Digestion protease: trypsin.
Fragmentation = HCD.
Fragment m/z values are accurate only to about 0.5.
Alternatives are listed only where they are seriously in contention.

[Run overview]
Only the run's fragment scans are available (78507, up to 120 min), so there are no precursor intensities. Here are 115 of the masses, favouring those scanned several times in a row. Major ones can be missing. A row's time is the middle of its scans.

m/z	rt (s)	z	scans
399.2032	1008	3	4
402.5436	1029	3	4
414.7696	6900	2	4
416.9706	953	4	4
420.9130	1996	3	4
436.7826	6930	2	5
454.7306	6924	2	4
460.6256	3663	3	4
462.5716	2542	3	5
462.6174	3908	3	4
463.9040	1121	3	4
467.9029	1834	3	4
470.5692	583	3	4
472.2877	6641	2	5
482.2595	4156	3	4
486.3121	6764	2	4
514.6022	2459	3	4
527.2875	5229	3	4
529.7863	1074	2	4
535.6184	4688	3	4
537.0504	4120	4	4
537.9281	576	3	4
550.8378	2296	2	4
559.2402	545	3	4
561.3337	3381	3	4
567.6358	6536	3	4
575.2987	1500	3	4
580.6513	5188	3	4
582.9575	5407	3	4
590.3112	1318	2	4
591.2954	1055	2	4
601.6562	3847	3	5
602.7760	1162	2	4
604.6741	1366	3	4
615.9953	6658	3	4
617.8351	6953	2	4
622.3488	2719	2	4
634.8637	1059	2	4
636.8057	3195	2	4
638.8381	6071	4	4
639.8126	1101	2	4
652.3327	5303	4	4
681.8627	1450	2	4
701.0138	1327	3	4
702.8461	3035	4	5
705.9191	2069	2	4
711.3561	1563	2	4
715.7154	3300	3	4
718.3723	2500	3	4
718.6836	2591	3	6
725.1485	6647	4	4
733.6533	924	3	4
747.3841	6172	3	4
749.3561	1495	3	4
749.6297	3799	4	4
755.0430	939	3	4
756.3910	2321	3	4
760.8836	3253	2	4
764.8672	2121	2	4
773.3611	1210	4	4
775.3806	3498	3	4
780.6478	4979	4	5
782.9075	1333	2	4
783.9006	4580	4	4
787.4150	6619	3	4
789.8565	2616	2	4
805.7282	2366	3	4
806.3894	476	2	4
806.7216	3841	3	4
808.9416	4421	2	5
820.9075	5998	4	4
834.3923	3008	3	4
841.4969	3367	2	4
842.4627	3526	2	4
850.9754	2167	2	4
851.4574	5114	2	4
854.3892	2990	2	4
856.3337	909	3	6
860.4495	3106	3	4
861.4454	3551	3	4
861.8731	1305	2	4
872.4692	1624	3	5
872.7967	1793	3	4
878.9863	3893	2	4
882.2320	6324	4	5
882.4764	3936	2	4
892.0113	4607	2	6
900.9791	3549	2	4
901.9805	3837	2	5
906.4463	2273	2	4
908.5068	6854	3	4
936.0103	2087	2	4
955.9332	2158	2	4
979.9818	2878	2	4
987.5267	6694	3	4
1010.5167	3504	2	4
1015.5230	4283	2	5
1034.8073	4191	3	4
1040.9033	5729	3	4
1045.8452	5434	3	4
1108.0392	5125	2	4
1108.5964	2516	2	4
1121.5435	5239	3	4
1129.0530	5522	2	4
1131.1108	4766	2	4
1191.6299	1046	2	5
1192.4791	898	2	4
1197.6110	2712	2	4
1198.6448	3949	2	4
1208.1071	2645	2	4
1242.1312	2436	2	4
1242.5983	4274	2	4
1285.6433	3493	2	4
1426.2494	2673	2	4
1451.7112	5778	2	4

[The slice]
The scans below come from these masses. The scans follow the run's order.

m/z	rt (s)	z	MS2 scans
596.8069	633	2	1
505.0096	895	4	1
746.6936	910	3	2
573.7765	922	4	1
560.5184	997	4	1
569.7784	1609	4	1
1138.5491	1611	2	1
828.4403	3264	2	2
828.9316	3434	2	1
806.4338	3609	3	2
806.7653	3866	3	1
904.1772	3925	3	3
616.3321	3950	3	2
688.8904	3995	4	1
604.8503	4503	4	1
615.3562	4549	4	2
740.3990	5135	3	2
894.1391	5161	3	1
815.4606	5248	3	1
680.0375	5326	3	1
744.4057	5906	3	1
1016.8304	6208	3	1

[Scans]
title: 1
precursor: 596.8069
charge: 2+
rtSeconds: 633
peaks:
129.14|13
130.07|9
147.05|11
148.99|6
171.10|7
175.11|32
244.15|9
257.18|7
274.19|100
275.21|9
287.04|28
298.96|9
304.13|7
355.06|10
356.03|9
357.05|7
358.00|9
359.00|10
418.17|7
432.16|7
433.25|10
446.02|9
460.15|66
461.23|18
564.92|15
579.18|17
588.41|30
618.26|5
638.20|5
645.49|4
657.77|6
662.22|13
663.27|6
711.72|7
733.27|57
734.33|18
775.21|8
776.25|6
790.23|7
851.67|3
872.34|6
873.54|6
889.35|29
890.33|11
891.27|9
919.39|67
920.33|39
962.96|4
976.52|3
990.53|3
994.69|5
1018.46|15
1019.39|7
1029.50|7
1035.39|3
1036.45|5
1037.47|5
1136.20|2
Peptide call: FRNLSDGEVR
Assignment confidence: 0.99
Ion assignments: 175.11 -> y1, 257.18 -> y2-17, 274.19 -> y2, 287.04 -> b2-17, 304.13 -> b2, 418.17 -> b3, 460.15 -> y4, 461.23 -> y4+i, 618.26 -> b5, 662.22 -> y6, 663.27 -> y6+i, 733.27 -> b6, 734.33 -> b6+i, 775.21 -> y7, 790.23 -> b7, 872.34 -> y8-17, 889.35 -> y8, 890.33 -> y8+i, 919.39 -> b8, 920.33 -> b8+i, 990.53 -> a9, 1018.46 -> b9, 1019.39 -> b9+i

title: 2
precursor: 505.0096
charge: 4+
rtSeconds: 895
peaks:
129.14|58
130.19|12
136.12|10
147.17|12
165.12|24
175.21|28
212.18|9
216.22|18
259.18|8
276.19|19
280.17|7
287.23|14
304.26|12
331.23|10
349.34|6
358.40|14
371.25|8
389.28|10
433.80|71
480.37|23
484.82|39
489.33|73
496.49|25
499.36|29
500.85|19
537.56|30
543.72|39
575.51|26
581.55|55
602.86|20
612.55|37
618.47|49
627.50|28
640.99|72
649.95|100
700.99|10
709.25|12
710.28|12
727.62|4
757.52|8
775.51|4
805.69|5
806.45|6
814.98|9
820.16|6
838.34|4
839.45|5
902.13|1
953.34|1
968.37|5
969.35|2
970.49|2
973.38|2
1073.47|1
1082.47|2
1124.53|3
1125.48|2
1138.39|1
Peptide call: M(+15.99)QIDSKPEELDRLDRR
Assignment confidence: 0.99
Ion assignments: 175.21 -> y1, 259.18 -> b2-17, 276.19 -> b2, 280.17 -> y4^2, 331.23 -> y2, 358.40 -> y5^2 or y8^3, 371.25 -> b3-18, 389.28 -> b3, 433.80 -> y10^3, 500.85 -> prec-18^4, 543.72 -> y13^3, 581.55 -> y14^3, 640.99 -> y10-18^2, 649.95 -> y10^2, 757.52 -> y12^2, 814.98 -> y13^2

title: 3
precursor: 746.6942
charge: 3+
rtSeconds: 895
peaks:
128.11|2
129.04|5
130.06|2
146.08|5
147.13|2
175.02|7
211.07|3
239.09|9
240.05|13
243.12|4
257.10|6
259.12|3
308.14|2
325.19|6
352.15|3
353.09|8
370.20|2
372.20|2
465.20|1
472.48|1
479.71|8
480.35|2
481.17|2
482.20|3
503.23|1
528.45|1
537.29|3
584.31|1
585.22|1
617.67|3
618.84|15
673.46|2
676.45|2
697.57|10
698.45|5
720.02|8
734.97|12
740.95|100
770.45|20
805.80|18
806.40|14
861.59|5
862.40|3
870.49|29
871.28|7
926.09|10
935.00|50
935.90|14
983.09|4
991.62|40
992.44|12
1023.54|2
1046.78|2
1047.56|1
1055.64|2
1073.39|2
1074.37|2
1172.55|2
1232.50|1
Peptide call: QQIEEATSDYDREKLQER
Assignment confidence: 0.99
Ion assignments: 175.02 -> y1, 239.09 -> b2-18, 240.05 -> b2-17, 257.10 -> b2, 352.15 -> b3-18, 353.09 -> b3-17, 479.71 -> y7^2, 482.20 -> b4-17, 537.29 -> y8^2, 618.84 -> y9^2, 673.46 -> y5, 676.45 -> y10^2, 720.02 -> y11^2, 740.95 -> prec-18^3, 770.45 -> y12^2, 805.80 -> y13^2, 861.59 -> y14-18^2, 870.49 -> y14^2, 926.09 -> y15-18^2, 935.00 -> y15^2, 991.62 -> y16^2

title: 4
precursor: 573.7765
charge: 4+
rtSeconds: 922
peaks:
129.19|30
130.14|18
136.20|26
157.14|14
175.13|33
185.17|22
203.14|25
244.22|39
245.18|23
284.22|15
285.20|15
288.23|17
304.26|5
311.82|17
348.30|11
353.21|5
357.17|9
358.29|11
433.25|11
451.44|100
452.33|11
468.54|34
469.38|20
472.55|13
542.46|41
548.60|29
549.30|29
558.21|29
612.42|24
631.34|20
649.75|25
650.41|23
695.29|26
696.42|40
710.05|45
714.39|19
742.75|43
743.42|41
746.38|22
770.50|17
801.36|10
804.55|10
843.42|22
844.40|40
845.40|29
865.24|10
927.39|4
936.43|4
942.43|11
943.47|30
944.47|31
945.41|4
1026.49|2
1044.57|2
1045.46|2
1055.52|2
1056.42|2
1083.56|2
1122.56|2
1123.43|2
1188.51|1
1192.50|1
Peptide call: RQTLGQHDFSAGEGLYTHM(+15.99)K
Assignment confidence: 0.90
Ion assignments: 129.19 -> a1 or y1-18, 136.20 -> imm Y, 348.30 -> y5^2, 358.29 -> a3, 433.25 -> y7^2, 468.54 -> b8^2, 542.46 -> b9^2, 612.42 -> b11-18^2, 649.75 -> b12^2, 695.29 -> y5, 714.39 -> b13^2, 742.75 -> b14^2, 865.24 -> y7, 936.43 -> b8, 1055.52 -> a9, 1083.56 -> b9, 1122.56 -> y10, 1123.43 -> y10+i

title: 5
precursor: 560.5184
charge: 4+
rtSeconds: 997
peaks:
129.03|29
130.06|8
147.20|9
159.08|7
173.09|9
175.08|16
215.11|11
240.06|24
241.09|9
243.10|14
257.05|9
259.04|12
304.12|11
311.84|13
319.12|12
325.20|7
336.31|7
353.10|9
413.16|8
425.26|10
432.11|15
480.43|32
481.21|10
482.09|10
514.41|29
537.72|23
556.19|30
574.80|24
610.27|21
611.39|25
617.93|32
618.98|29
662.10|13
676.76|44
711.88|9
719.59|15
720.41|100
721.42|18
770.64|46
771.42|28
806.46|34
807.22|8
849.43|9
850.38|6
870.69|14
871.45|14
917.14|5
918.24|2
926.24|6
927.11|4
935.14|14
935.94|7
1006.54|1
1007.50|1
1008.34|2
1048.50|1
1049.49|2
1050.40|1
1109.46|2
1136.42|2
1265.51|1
Relative to scan 3, the neutral mass is about 0.98 Da heavier. The peaks in common include that scan's b2, y1, y10^2, y11^2 and y12^2.
Peptide call: QQIEEATSDYDREKLQ(+0.98)ER
Assignment confidence: 0.60
Other candidates: QQIEEATSDYDR(+0.98)EKLQER - 0.15
The peaks do not settle the modification site.
Ion assignments, taking the likeliest candidate: 175.08 -> y1, 240.06 -> b2-17, 257.05 -> b2, 304.12 -> y2, 353.10 -> b3-17, 480.43 -> y7^2, 514.41 -> y12^3, 556.19 -> prec-18^4, 610.27 -> b5-18 or y9-18^2, 676.76 -> y10^2, 720.41 -> y11^2, 770.64 -> y12^2, 806.46 -> y13^2

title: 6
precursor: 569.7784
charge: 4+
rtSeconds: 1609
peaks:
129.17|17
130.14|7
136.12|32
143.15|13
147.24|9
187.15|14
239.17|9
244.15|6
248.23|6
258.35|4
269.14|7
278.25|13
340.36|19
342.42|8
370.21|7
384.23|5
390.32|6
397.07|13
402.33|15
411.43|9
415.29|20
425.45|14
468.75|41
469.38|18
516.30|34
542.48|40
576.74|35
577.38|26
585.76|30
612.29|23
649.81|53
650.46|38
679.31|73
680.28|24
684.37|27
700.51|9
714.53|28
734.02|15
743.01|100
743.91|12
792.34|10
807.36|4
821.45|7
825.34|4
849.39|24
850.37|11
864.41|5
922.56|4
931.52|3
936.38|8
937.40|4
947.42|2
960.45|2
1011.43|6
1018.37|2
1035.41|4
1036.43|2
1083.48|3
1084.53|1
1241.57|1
Compared with scan 4, this peptide measures about 15.99 Da lighter. Shared peaks include scan 4's b8, b8^2, b9, b9^2, b12^2, b13^2 and b14^2. Moved by the same mass, divided by the ion's charge: scan 4's y5 to 679.31, y5^2 to 340.36, y7 to 849.39, y7^2 to 425.45.
Peptide call: RQTLGQHDFSAGEGLYTHMK
Assignment confidence: 0.99
Ion assignments: 129.17 -> a1, 136.12 -> imm Y, 143.15 -> b2^2, 147.24 -> y1, 278.25 -> y2, 340.36 -> y5^2, 397.07 -> y6^2 or y3-18, 402.33 -> b7-18^2, 411.43 -> b7^2, 415.29 -> y3, 425.45 -> y7^2, 468.75 -> b8^2, 516.30 -> y4, 542.48 -> b9^2, 576.74 -> b10-18^2, 585.76 -> b10^2, 612.29 -> b11-18^2, 649.81 -> b12^2, 679.31 -> y5, 680.28 -> y5+i, 684.37 -> b6, 714.53 -> b13^2, 734.02 -> b14-18^2, 743.01 -> b14^2, 792.34 -> y6, 821.45 -> b7, 849.39 -> y7, 850.37 -> y7+i, 922.56 -> b17-18^2, 931.52 -> b17^2, 936.38 -> b8, 937.40 -> b8+i, 960.45 -> y8-18, 1035.41 -> y9, 1036.43 -> y9+i, 1083.48 -> b9, 1084.53 -> b9+i, 1241.57 -> b11

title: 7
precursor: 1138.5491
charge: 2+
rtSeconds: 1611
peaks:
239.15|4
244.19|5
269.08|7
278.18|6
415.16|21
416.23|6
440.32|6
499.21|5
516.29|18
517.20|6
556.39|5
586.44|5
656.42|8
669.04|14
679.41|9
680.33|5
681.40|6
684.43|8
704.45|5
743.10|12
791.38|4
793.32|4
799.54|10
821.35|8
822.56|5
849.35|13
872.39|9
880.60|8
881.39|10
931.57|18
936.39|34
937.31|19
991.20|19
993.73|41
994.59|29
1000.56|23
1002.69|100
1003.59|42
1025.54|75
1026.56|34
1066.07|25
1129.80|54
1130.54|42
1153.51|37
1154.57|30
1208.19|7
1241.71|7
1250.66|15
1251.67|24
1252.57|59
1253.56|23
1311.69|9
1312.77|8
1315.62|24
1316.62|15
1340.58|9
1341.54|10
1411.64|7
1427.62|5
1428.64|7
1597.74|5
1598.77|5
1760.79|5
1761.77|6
The same neutral mass as scan 6, in a different charge state and at about the same time. The peaks in common include that scan's b11, b14^2, b17^2, y2, y3, y4, y5 and y7.
Peptide call: RQTLGQHDFSAGEGLYTHMK
Assignment confidence: 0.99
Ion assignments: 278.18 -> y2, 415.16 -> y3, 416.23 -> y3+i, 516.29 -> y4, 517.20 -> y4+i, 556.39 -> b5, 656.42 -> a6, 679.41 -> y5, 684.43 -> b6, 743.10 -> b14^2, 793.32 -> a7, 799.54 -> b15^2, 821.35 -> b7, 849.35 -> y7, 931.57 -> b17^2, 936.39 -> b8, 937.31 -> b8+i, 1129.80 -> prec-18^2, 1153.51 -> b10-17, 1154.57 -> b10-17+i, 1241.71 -> b11, 1340.58 -> y12, 1427.62 -> b13, 1597.74 -> b15, 1598.77 -> b15+i

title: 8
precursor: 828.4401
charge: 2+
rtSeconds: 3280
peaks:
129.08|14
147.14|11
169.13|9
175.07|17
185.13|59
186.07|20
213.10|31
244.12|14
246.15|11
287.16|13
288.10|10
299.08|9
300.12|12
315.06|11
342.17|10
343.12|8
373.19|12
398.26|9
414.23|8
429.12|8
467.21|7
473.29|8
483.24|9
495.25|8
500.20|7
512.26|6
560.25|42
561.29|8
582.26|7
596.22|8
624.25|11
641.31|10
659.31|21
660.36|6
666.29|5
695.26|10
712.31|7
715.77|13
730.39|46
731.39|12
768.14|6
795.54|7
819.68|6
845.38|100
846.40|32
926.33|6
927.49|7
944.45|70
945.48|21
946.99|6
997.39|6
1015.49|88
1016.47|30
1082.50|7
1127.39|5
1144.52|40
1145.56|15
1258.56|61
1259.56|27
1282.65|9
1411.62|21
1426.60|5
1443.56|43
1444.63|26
Peptide call: VIGQNEAVDAVSNAIR
Assignment confidence: 0.99
Ion assignments: 175.07 -> y1, 185.13 -> a2, 213.10 -> b2, 288.10 -> y2, 342.17 -> y3-17, 398.26 -> b4, 414.23 -> y8-18^2, 473.29 -> y4, 495.25 -> b5-17, 512.26 -> b5, 560.25 -> y5, 561.29 -> y5+i, 624.25 -> b6-17, 641.31 -> b6, 659.31 -> y6, 660.36 -> y6+i, 695.26 -> b7-17, 730.39 -> y7, 731.39 -> y7+i, 845.38 -> y8, 846.40 -> y8+i, 926.33 -> b9, 927.49 -> y9-17, 944.45 -> y9, 945.48 -> y9+i, 997.39 -> b10, 1015.49 -> y10, 1016.47 -> y10+i, 1127.39 -> y11-17, 1144.52 -> y11, 1145.56 -> y11+i, 1258.56 -> y12, 1259.56 -> y12+i, 1426.60 -> y14-17, 1443.56 -> y14, 1444.63 -> y14+i

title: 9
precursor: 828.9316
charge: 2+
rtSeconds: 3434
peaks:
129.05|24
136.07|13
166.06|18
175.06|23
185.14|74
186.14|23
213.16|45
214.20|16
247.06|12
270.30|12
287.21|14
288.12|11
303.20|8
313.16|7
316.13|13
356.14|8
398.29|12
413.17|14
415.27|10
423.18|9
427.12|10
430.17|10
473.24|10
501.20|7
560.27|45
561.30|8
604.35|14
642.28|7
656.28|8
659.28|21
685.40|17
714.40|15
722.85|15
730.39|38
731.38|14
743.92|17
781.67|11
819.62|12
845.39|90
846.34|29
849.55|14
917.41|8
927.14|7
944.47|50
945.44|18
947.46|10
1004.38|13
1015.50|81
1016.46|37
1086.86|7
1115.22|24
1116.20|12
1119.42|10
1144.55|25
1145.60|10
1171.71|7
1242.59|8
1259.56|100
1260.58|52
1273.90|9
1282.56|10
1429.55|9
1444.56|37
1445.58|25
Relative to scan 8, this peptide measures about 0.98 Da heavier. Recurring here: scan 8's y4, y5, y6, y7, y8, y9, y10 and y11.
Peptide call: VIGQN(+0.98)EAVDAVSNAIR
Assignment confidence: 0.98
Ion assignments: 175.06 -> y1, 185.14 -> a2, 213.16 -> b2, 288.12 -> y2, 398.29 -> b4, 423.18 -> y8^2, 473.24 -> y4, 560.27 -> y5, 561.30 -> y5+i, 659.28 -> y6, 685.40 -> a7 or y13-18^2, 722.85 -> y14^2, 730.39 -> y7, 731.38 -> y7+i, 845.39 -> y8, 846.34 -> y8+i, 944.47 -> y9, 945.44 -> y9+i, 1015.50 -> y10, 1016.46 -> y10+i, 1144.55 -> y11, 1145.60 -> y11+i, 1242.59 -> y12-17, 1259.56 -> y12, 1260.58 -> y12+i, 1444.56 -> y14, 1445.58 -> y14+i

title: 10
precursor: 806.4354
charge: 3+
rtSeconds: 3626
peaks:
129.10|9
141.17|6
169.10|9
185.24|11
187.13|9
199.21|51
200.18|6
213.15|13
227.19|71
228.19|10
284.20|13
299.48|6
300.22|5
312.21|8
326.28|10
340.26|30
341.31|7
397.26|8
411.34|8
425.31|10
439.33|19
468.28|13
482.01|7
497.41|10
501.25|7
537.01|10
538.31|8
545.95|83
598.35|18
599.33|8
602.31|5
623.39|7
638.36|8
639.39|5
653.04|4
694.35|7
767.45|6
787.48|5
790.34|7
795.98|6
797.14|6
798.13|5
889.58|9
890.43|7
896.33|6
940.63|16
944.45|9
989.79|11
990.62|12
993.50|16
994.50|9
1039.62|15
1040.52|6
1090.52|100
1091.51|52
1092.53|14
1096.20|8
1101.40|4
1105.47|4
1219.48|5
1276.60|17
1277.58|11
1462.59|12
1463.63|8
Peptide call: LLIVVTSTQGEGEPPEEAVALHK
Assignment confidence: 0.99
Ion assignments: 129.10 -> y1-18, 199.21 -> a2, 227.19 -> b2, 284.20 -> y2, 312.21 -> a3, 340.26 -> b3, 397.26 -> y3, 411.34 -> a4, 439.33 -> b4, 468.28 -> y4, 497.41 -> y9^2, 538.31 -> b5, 545.95 -> y10^2, 638.36 -> y6, 694.35 -> y13-18^2, 767.45 -> y7, 795.98 -> y15^2, 896.33 -> y8, 940.63 -> y18^2, 989.79 -> y19^2, 993.50 -> y9, 994.50 -> y9+i, 1039.62 -> y20^2, 1090.52 -> y10, 1091.51 -> y10+i, 1096.20 -> y21^2, 1219.48 -> y11, 1276.60 -> y12, 1277.58 -> y12+i, 1462.59 -> y14, 1463.63 -> y14+i

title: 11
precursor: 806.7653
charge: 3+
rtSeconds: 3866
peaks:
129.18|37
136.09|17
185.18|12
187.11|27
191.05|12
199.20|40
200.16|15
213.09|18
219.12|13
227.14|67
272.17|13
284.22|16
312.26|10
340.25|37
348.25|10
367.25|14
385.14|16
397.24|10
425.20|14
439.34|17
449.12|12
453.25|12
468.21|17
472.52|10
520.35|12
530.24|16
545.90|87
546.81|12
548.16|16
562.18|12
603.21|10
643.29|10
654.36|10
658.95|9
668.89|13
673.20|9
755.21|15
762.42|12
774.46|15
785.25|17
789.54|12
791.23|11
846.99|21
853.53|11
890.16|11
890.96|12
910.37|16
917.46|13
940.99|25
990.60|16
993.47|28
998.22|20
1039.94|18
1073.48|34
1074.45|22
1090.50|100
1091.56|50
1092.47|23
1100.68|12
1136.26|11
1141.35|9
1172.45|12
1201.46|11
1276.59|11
Against scan 10, this peptide measures about 0.99 Da heavier. The peaks in common include scan 10's y3, y4, y9, y10, y10^2, y12, y18^2 and y20^2.
Peptide call: LLIVVTSTQ(+0.98)GEGEPPEEAVALHK
Assignment confidence: 0.90
Ion assignments: 129.18 -> y1-18, 199.20 -> a2 or y3^2, 227.14 -> b2, 284.22 -> y2, 312.26 -> a3, 340.25 -> b3, 397.24 -> y3, 439.34 -> b4, 468.21 -> y4, 520.35 -> b5-18, 545.90 -> y10^2, 846.99 -> y16^2, 917.46 -> b18-18^2, 940.99 -> y18^2, 990.60 -> y19^2, 993.47 -> y9, 1039.94 -> y20^2, 1073.48 -> y10-17, 1074.45 -> y10-17+i, 1090.50 -> y10, 1091.56 -> y10+i, 1276.59 -> y12

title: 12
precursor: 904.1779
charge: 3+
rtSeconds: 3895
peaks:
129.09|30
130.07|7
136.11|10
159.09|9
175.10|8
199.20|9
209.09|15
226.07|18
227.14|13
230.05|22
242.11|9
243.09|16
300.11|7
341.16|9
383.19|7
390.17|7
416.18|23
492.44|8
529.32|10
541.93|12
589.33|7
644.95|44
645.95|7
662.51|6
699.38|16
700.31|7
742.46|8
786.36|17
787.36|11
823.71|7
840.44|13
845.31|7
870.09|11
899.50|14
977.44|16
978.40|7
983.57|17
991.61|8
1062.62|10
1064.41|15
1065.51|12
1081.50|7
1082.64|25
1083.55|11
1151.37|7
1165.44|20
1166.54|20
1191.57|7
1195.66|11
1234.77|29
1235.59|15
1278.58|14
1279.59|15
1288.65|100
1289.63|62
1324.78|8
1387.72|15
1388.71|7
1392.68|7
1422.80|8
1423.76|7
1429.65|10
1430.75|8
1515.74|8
Peptide call: NKPATLSTGLVIQVPEYLSPGEKIR
Assignment confidence: 0.99
Ion assignments: 136.11 -> imm Y, 175.10 -> y1, 226.07 -> b2-17, 243.09 -> b2, 383.19 -> a4, 416.18 -> y3, 492.44 -> b10^2, 541.93 -> b11^2, 589.33 -> b12-18^2, 644.95 -> y11^2, 662.51 -> b13^2, 699.38 -> y6, 700.31 -> y6+i, 786.36 -> y7, 787.36 -> y7+i, 823.71 -> y23^3, 899.50 -> y8, 983.57 -> b10, 1062.62 -> y9, 1082.64 -> b11, 1191.57 -> y10, 1195.66 -> b12, 1234.77 -> y23^2, 1288.65 -> y11, 1289.63 -> y11+i, 1387.72 -> y12, 1388.71 -> y12+i, 1422.80 -> b14, 1423.76 -> b14+i, 1515.74 -> y13

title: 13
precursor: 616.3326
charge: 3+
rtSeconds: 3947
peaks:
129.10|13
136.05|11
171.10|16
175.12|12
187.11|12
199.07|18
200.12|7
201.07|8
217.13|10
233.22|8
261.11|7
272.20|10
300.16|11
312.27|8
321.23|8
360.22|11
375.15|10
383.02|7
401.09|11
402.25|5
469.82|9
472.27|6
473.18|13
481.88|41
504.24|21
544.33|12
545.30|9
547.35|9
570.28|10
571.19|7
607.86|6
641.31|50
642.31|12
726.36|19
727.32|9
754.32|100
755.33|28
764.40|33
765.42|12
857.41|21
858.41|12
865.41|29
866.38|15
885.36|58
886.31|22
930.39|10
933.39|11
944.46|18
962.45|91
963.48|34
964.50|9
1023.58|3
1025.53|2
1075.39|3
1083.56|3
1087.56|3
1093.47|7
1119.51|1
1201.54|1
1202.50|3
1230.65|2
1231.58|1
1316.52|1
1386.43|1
Peptide call: QARVDAIMPTFIETVR
Assignment confidence: 0.99
Ion assignments: 175.12 -> y1, 321.23 -> b6^2, 375.15 -> y3, 473.18 -> y8-17^2 or y8-18^2, 481.88 -> y8^2, 504.24 -> y4, 547.35 -> y9^2, 570.28 -> b5, 641.31 -> b6, 642.31 -> b6+i, 726.36 -> a7, 754.32 -> b7, 755.33 -> b7+i, 764.40 -> y6, 765.42 -> y6+i, 865.41 -> y7, 866.38 -> y7+i, 885.36 -> b8, 886.31 -> b8+i, 944.46 -> y8-18, 962.45 -> y8, 963.48 -> y8+i, 1083.56 -> b10, 1093.47 -> y9, 1230.65 -> b11, 1231.58 -> b11+i

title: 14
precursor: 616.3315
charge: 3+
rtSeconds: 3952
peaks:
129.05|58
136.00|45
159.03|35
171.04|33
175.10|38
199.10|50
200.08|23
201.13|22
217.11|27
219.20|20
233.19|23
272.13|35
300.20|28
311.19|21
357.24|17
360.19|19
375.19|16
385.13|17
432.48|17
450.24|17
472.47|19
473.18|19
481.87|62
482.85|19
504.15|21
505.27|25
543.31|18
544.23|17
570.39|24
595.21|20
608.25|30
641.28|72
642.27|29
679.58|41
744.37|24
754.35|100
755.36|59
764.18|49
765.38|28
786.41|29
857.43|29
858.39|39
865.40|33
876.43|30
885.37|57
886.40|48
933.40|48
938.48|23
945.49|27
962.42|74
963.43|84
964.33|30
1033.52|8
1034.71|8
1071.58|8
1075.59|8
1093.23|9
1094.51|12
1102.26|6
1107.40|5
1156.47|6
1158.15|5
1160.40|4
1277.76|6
Same precursor as scan 13 and at about the same time. Recurring here: that scan's b8, y1, y3, y4, y6, y7, y8 and y8^2.
Peptide call: QARVDAIMPTFIETVR
Assignment confidence: 0.99
Ion assignments: 175.10 -> y1, 357.24 -> y3-18, 375.19 -> y3, 473.18 -> y8-17^2 or y8-18^2, 481.87 -> y8^2, 504.15 -> y4, 595.21 -> y10-17^2 or y10-18^2, 641.28 -> b6, 642.27 -> b6+i, 754.35 -> b7, 755.36 -> b7+i, 764.18 -> y6, 765.38 -> y6+i, 865.40 -> y7, 885.37 -> b8, 962.42 -> y8, 1075.59 -> y9-18, 1277.76 -> y11

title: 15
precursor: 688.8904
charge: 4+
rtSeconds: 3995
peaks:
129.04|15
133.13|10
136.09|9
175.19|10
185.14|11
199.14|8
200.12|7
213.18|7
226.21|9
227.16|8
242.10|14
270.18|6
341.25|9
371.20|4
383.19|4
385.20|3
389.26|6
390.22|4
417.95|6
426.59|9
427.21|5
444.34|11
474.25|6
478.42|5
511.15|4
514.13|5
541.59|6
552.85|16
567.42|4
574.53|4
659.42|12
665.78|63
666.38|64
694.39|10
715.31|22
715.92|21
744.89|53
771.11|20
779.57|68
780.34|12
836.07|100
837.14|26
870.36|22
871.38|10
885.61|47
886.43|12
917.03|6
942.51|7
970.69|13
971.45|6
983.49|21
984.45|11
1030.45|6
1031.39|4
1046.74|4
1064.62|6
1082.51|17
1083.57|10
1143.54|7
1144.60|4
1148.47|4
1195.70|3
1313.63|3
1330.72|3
Peptide call: NKPATLSTGLVIQVPEYLSPGEK(+42.01)IR
Assignment confidence: 0.35
Ion assignments: 136.09 -> imm Y, 175.19 -> y1, 270.18 -> y2-18, 371.20 -> y6^2, 383.19 -> a4, 552.85 -> y9^2, 665.78 -> y11^2, 694.39 -> b7-18, 715.31 -> y12^2, 779.57 -> y13^2, 836.07 -> y14^2, 870.36 -> b9, 871.38 -> b9+i, 885.61 -> y15^2, 970.69 -> y17^2, 983.49 -> b10, 984.45 -> b10+i, 1082.51 -> b11, 1195.70 -> b12, 1313.63 -> y11-17, 1330.72 -> y11

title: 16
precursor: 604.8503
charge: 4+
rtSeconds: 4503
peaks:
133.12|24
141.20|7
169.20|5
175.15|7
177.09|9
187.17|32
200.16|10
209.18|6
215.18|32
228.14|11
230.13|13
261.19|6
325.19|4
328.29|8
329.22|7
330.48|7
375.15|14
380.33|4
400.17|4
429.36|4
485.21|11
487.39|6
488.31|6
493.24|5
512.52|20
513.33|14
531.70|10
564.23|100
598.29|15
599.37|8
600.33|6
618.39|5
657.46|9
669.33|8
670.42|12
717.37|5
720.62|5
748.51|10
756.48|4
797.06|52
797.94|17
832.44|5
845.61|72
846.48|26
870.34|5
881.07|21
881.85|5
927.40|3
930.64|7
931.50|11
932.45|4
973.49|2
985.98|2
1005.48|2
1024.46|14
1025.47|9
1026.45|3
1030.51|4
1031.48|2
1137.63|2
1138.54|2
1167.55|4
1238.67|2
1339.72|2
Peptide call: TLLTQVAPPGVTAHVVDVAKMIR
Assignment confidence: 0.99
Ion assignments: 175.15 -> y1, 187.17 -> a2, 215.18 -> b2, 328.29 -> b3, 429.36 -> b4, 531.70 -> y15^3, 564.23 -> y16^3, 618.39 -> y5, 670.42 -> y12^2, 717.37 -> y6, 748.51 -> y14^2, 797.06 -> y15^2, 832.44 -> y7, 845.61 -> y16^2, 881.07 -> y17^2, 930.64 -> y18^2, 931.50 -> y8, 932.45 -> y8+i, 1030.51 -> y9, 1031.48 -> y9+i, 1167.55 -> y10, 1238.67 -> y11, 1339.72 -> y12

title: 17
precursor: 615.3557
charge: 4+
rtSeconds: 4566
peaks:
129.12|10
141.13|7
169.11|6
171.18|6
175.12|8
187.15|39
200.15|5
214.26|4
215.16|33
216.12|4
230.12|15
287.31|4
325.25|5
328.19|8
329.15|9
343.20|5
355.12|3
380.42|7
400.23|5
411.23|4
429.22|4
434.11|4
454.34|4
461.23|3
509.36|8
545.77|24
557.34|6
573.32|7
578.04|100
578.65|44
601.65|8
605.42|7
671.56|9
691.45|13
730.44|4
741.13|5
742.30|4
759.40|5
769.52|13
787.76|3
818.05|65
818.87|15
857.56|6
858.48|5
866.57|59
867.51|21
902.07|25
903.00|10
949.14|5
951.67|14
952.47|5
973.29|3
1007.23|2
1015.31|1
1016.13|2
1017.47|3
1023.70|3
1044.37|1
Peptide call: TLLTQVAPPGVTAHVVDVAK(+42.01)MIR
Assignment confidence: 0.45
Ion assignments: 175.12 -> y1, 187.15 -> a2, 215.16 -> b2, 328.19 -> b3, 380.42 -> y6^2, 411.23 -> b4-18, 429.22 -> b4, 545.77 -> y15^3, 557.34 -> b5, 578.04 -> y16^3, 601.65 -> y17^3, 605.42 -> y10^2, 671.56 -> y19-18^3, 691.45 -> y12^2, 741.13 -> y13^2, 759.40 -> y6, 769.52 -> y14^2, 818.05 -> y15^2, 866.57 -> y16^2, 902.07 -> y17^2, 951.67 -> y18^2

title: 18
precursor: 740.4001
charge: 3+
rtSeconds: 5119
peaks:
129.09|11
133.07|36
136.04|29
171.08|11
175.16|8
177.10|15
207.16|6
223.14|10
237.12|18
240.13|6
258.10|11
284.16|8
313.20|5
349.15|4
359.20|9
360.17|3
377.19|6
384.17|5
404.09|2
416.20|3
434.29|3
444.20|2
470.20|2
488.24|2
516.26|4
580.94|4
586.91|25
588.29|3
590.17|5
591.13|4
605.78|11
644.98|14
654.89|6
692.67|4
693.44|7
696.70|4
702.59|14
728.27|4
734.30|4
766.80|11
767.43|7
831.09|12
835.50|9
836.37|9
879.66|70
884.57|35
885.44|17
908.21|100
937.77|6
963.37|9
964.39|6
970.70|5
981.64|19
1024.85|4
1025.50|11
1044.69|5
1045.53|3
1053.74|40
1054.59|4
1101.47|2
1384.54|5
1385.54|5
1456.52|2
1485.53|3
Peptide call: IGSFGPQEDLLFLRASELAR
Assignment confidence: 0.99
Ion assignments: 171.08 -> b2, 175.16 -> y1, 240.13 -> b3-18, 258.10 -> b3, 359.20 -> y3, 360.17 -> y3+i, 377.19 -> a4, 434.29 -> a5, 444.20 -> b5-18, 470.20 -> y4-18, 488.24 -> y4, 586.91 -> y15^3, 588.29 -> y10^2, 605.78 -> y16^3, 644.98 -> y11^2, 654.89 -> y17^3, 693.44 -> y12-18^2, 702.59 -> y12^2, 766.80 -> y13^2, 831.09 -> y14^2, 879.66 -> y15^2, 908.21 -> y16^2, 981.64 -> y17^2, 1025.50 -> y18^2, 1053.74 -> y19^2

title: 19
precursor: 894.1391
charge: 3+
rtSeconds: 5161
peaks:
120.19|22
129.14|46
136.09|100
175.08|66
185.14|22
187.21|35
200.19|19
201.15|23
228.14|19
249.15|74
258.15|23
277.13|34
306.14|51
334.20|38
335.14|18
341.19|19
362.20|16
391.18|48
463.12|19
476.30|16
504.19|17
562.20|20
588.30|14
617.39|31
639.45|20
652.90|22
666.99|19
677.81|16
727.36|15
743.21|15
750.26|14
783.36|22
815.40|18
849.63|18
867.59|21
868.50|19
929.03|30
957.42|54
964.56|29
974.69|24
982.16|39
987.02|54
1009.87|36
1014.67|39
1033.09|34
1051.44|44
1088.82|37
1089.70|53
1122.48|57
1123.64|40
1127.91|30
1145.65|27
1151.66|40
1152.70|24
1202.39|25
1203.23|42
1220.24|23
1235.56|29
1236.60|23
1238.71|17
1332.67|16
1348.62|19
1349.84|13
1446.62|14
Peptide call: YLNLLDYSHNVLLASDVEQFAKK
Assignment confidence: 0.99
Ion assignments: 129.14 -> y1-18, 136.09 -> imm Y, 249.15 -> a2, 258.15 -> y2-17, 277.13 -> b2, 391.18 -> b3, 476.30 -> y4-17 or a4, 504.19 -> b4, 562.20 -> y10^2, 617.39 -> b5 or b10^2, 666.99 -> b11^2, 750.26 -> y6, 815.40 -> b14^2, 964.56 -> y8, 1051.44 -> y9, 1088.82 -> y19^2, 1122.48 -> y10, 1123.64 -> y10+i, 1145.65 -> y20^2, 1202.39 -> y21^2, 1235.56 -> y11, 1236.60 -> y11+i, 1332.67 -> b11, 1348.62 -> y12

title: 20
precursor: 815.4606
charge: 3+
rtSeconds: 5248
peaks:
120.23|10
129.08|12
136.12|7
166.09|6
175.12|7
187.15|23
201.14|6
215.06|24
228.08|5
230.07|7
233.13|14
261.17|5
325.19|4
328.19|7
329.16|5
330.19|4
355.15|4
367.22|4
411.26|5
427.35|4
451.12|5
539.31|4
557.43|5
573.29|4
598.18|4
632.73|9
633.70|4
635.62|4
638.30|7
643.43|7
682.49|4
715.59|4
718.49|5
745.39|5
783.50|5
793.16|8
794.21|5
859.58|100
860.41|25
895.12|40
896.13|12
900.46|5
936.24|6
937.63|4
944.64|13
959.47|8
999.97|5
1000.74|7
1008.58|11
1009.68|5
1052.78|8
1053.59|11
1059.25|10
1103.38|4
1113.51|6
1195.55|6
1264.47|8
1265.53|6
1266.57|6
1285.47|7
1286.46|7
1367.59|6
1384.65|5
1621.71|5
Relative to scan 16, this peptide measures about 27.99 Da heavier. Recurring here: scan 16's b2, b3 and y1. Moved by the same mass: that scan's y6 to 745.39, y7 to 860.41, y8 to 959.47, y10 to 1195.55, y11 to 1266.57.
Peptide call: TLLTQVAPPGVTAHVVDVAK(+27.99)MIR
Assignment confidence: 0.85
Ion assignments: 175.12 -> y1, 187.15 -> a2, 215.06 -> b2, 328.19 -> b3, 411.26 -> b4-18, 557.43 -> b5, 638.30 -> b6-18, 745.39 -> y6, 793.16 -> b16^2, 859.58 -> y16^2, 860.41 -> y7, 895.12 -> y17^2, 944.64 -> y18^2, 959.47 -> y8, 1008.58 -> y19^2, 1059.25 -> y20^2, 1195.55 -> y10, 1266.57 -> y11, 1367.59 -> y12

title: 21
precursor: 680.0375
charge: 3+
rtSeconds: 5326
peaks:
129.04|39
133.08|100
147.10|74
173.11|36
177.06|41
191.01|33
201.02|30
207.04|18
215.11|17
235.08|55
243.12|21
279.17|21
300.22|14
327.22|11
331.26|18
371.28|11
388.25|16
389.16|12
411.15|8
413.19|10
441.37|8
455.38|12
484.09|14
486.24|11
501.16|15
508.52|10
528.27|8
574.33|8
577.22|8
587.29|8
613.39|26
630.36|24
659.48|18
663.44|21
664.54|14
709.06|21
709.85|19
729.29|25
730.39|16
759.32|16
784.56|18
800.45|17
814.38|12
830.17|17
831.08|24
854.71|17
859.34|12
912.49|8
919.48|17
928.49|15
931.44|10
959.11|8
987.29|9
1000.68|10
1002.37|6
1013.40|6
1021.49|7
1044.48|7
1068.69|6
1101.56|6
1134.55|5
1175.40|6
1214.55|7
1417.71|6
Peptide call: unassigned

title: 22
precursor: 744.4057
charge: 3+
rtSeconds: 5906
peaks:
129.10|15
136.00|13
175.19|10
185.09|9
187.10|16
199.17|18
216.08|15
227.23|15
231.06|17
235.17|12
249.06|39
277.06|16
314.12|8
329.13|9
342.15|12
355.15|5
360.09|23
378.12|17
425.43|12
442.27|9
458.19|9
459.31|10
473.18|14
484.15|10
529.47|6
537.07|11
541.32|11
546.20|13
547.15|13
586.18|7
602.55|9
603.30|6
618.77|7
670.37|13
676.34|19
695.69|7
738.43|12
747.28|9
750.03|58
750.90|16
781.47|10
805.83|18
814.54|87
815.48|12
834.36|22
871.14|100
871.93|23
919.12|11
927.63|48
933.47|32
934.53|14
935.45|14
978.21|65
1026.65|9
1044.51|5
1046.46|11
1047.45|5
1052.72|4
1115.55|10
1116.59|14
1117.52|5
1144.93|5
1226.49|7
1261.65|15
Peptide call: EFTLLEFFLRHQGEVLPR
Assignment confidence: 0.99
Ion assignments: 175.19 -> y1, 249.06 -> a2, 277.06 -> b2, 360.09 -> b3-18, 378.12 -> b3, 484.15 -> y4, 546.20 -> y9^2, 586.18 -> b5-18, 618.77 -> y15^3, 670.37 -> y6, 676.34 -> y11^2, 738.43 -> prec-18^3, 750.03 -> y12^2, 781.47 -> b12^2 or y7-17, 814.54 -> y13^2, 871.14 -> y14^2, 927.63 -> y15^2, 978.21 -> y16^2

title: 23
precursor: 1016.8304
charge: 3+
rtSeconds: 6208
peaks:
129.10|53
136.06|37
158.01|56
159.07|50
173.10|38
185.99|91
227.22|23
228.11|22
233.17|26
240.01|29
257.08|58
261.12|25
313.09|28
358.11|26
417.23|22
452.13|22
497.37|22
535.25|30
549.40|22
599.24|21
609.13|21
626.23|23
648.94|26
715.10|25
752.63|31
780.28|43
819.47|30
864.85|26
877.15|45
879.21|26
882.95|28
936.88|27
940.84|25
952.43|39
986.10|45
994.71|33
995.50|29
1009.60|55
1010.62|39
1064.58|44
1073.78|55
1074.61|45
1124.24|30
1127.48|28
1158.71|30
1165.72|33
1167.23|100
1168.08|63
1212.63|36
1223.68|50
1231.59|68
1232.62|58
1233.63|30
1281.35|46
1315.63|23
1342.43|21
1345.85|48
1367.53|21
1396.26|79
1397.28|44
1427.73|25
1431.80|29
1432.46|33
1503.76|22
Peptide call: NAATEDLWES(+27.99)LESASGKPIAAVMNTWTK
Assignment confidence: 0.75
Other candidates: NAATEDLWESLES(+27.99)ASGKPIAAVMNTWTK - 0.10
The peaks do not settle the modification site.
Ion assignments, taking the likeliest candidate: 129.10 -> y1-18 or b3^2, 158.01 -> a2, 159.07 -> imm W, 185.99 -> b2, 240.01 -> b3-17, 257.08 -> b3, 358.11 -> b4, 417.23 -> y3-17, 535.25 -> y4, 715.10 -> b7, 752.63 -> y14^2, 780.28 -> y6, 879.21 -> y7, 952.43 -> y18^2, 1127.48 -> b10-18, 1231.59 -> y11, 1232.62 -> y11+i, 1281.35 -> y23^2, 1345.85 -> y24^2, 1432.46 -> y26^2, 1503.76 -> y14

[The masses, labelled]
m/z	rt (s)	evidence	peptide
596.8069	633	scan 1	FRNLSDGEVR
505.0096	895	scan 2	M(+15.99)QIDSKPEELDRLDRR
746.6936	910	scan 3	QQIEEATSDYDREKLQER
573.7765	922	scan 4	RQTLGQHDFSAGEGLYTHM(+15.99)K
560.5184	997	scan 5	QQIEEATSDYDREKLQ(+0.98)ER (uncertain)
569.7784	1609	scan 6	RQTLGQHDFSAGEGLYTHMK
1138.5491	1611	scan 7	RQTLGQHDFSAGEGLYTHMK
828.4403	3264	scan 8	VIGQNEAVDAVSNAIR
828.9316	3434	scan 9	VIGQN(+0.98)EAVDAVSNAIR
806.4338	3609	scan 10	LLIVVTSTQGEGEPPEEAVALHK
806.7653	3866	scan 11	LLIVVTSTQ(+0.98)GEGEPPEEAVALHK
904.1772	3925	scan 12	NKPATLSTGLVIQVPEYLSPGEKIR
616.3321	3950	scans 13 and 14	QARVDAIMPTFIETVR
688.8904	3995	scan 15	NKPATLSTGLVIQVPEYLSPGEK(+42.01)IR (only a guess)
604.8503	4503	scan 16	TLLTQVAPPGVTAHVVDVAKMIR
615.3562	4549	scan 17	TLLTQVAPPGVTAHVVDVAK(+42.01)MIR (only a guess)
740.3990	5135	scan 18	IGSFGPQEDLLFLRASELAR
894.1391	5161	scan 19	YLNLLDYSHNVLLASDVEQFAKK
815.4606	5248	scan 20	TLLTQVAPPGVTAHVVDVAK(+27.99)MIR
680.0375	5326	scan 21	not assigned
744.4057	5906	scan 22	EFTLLEFFLRHQGEVLPR
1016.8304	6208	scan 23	NAATEDLWES(+27.99)LESASGKPIAAVMNTWTK (site uncertain)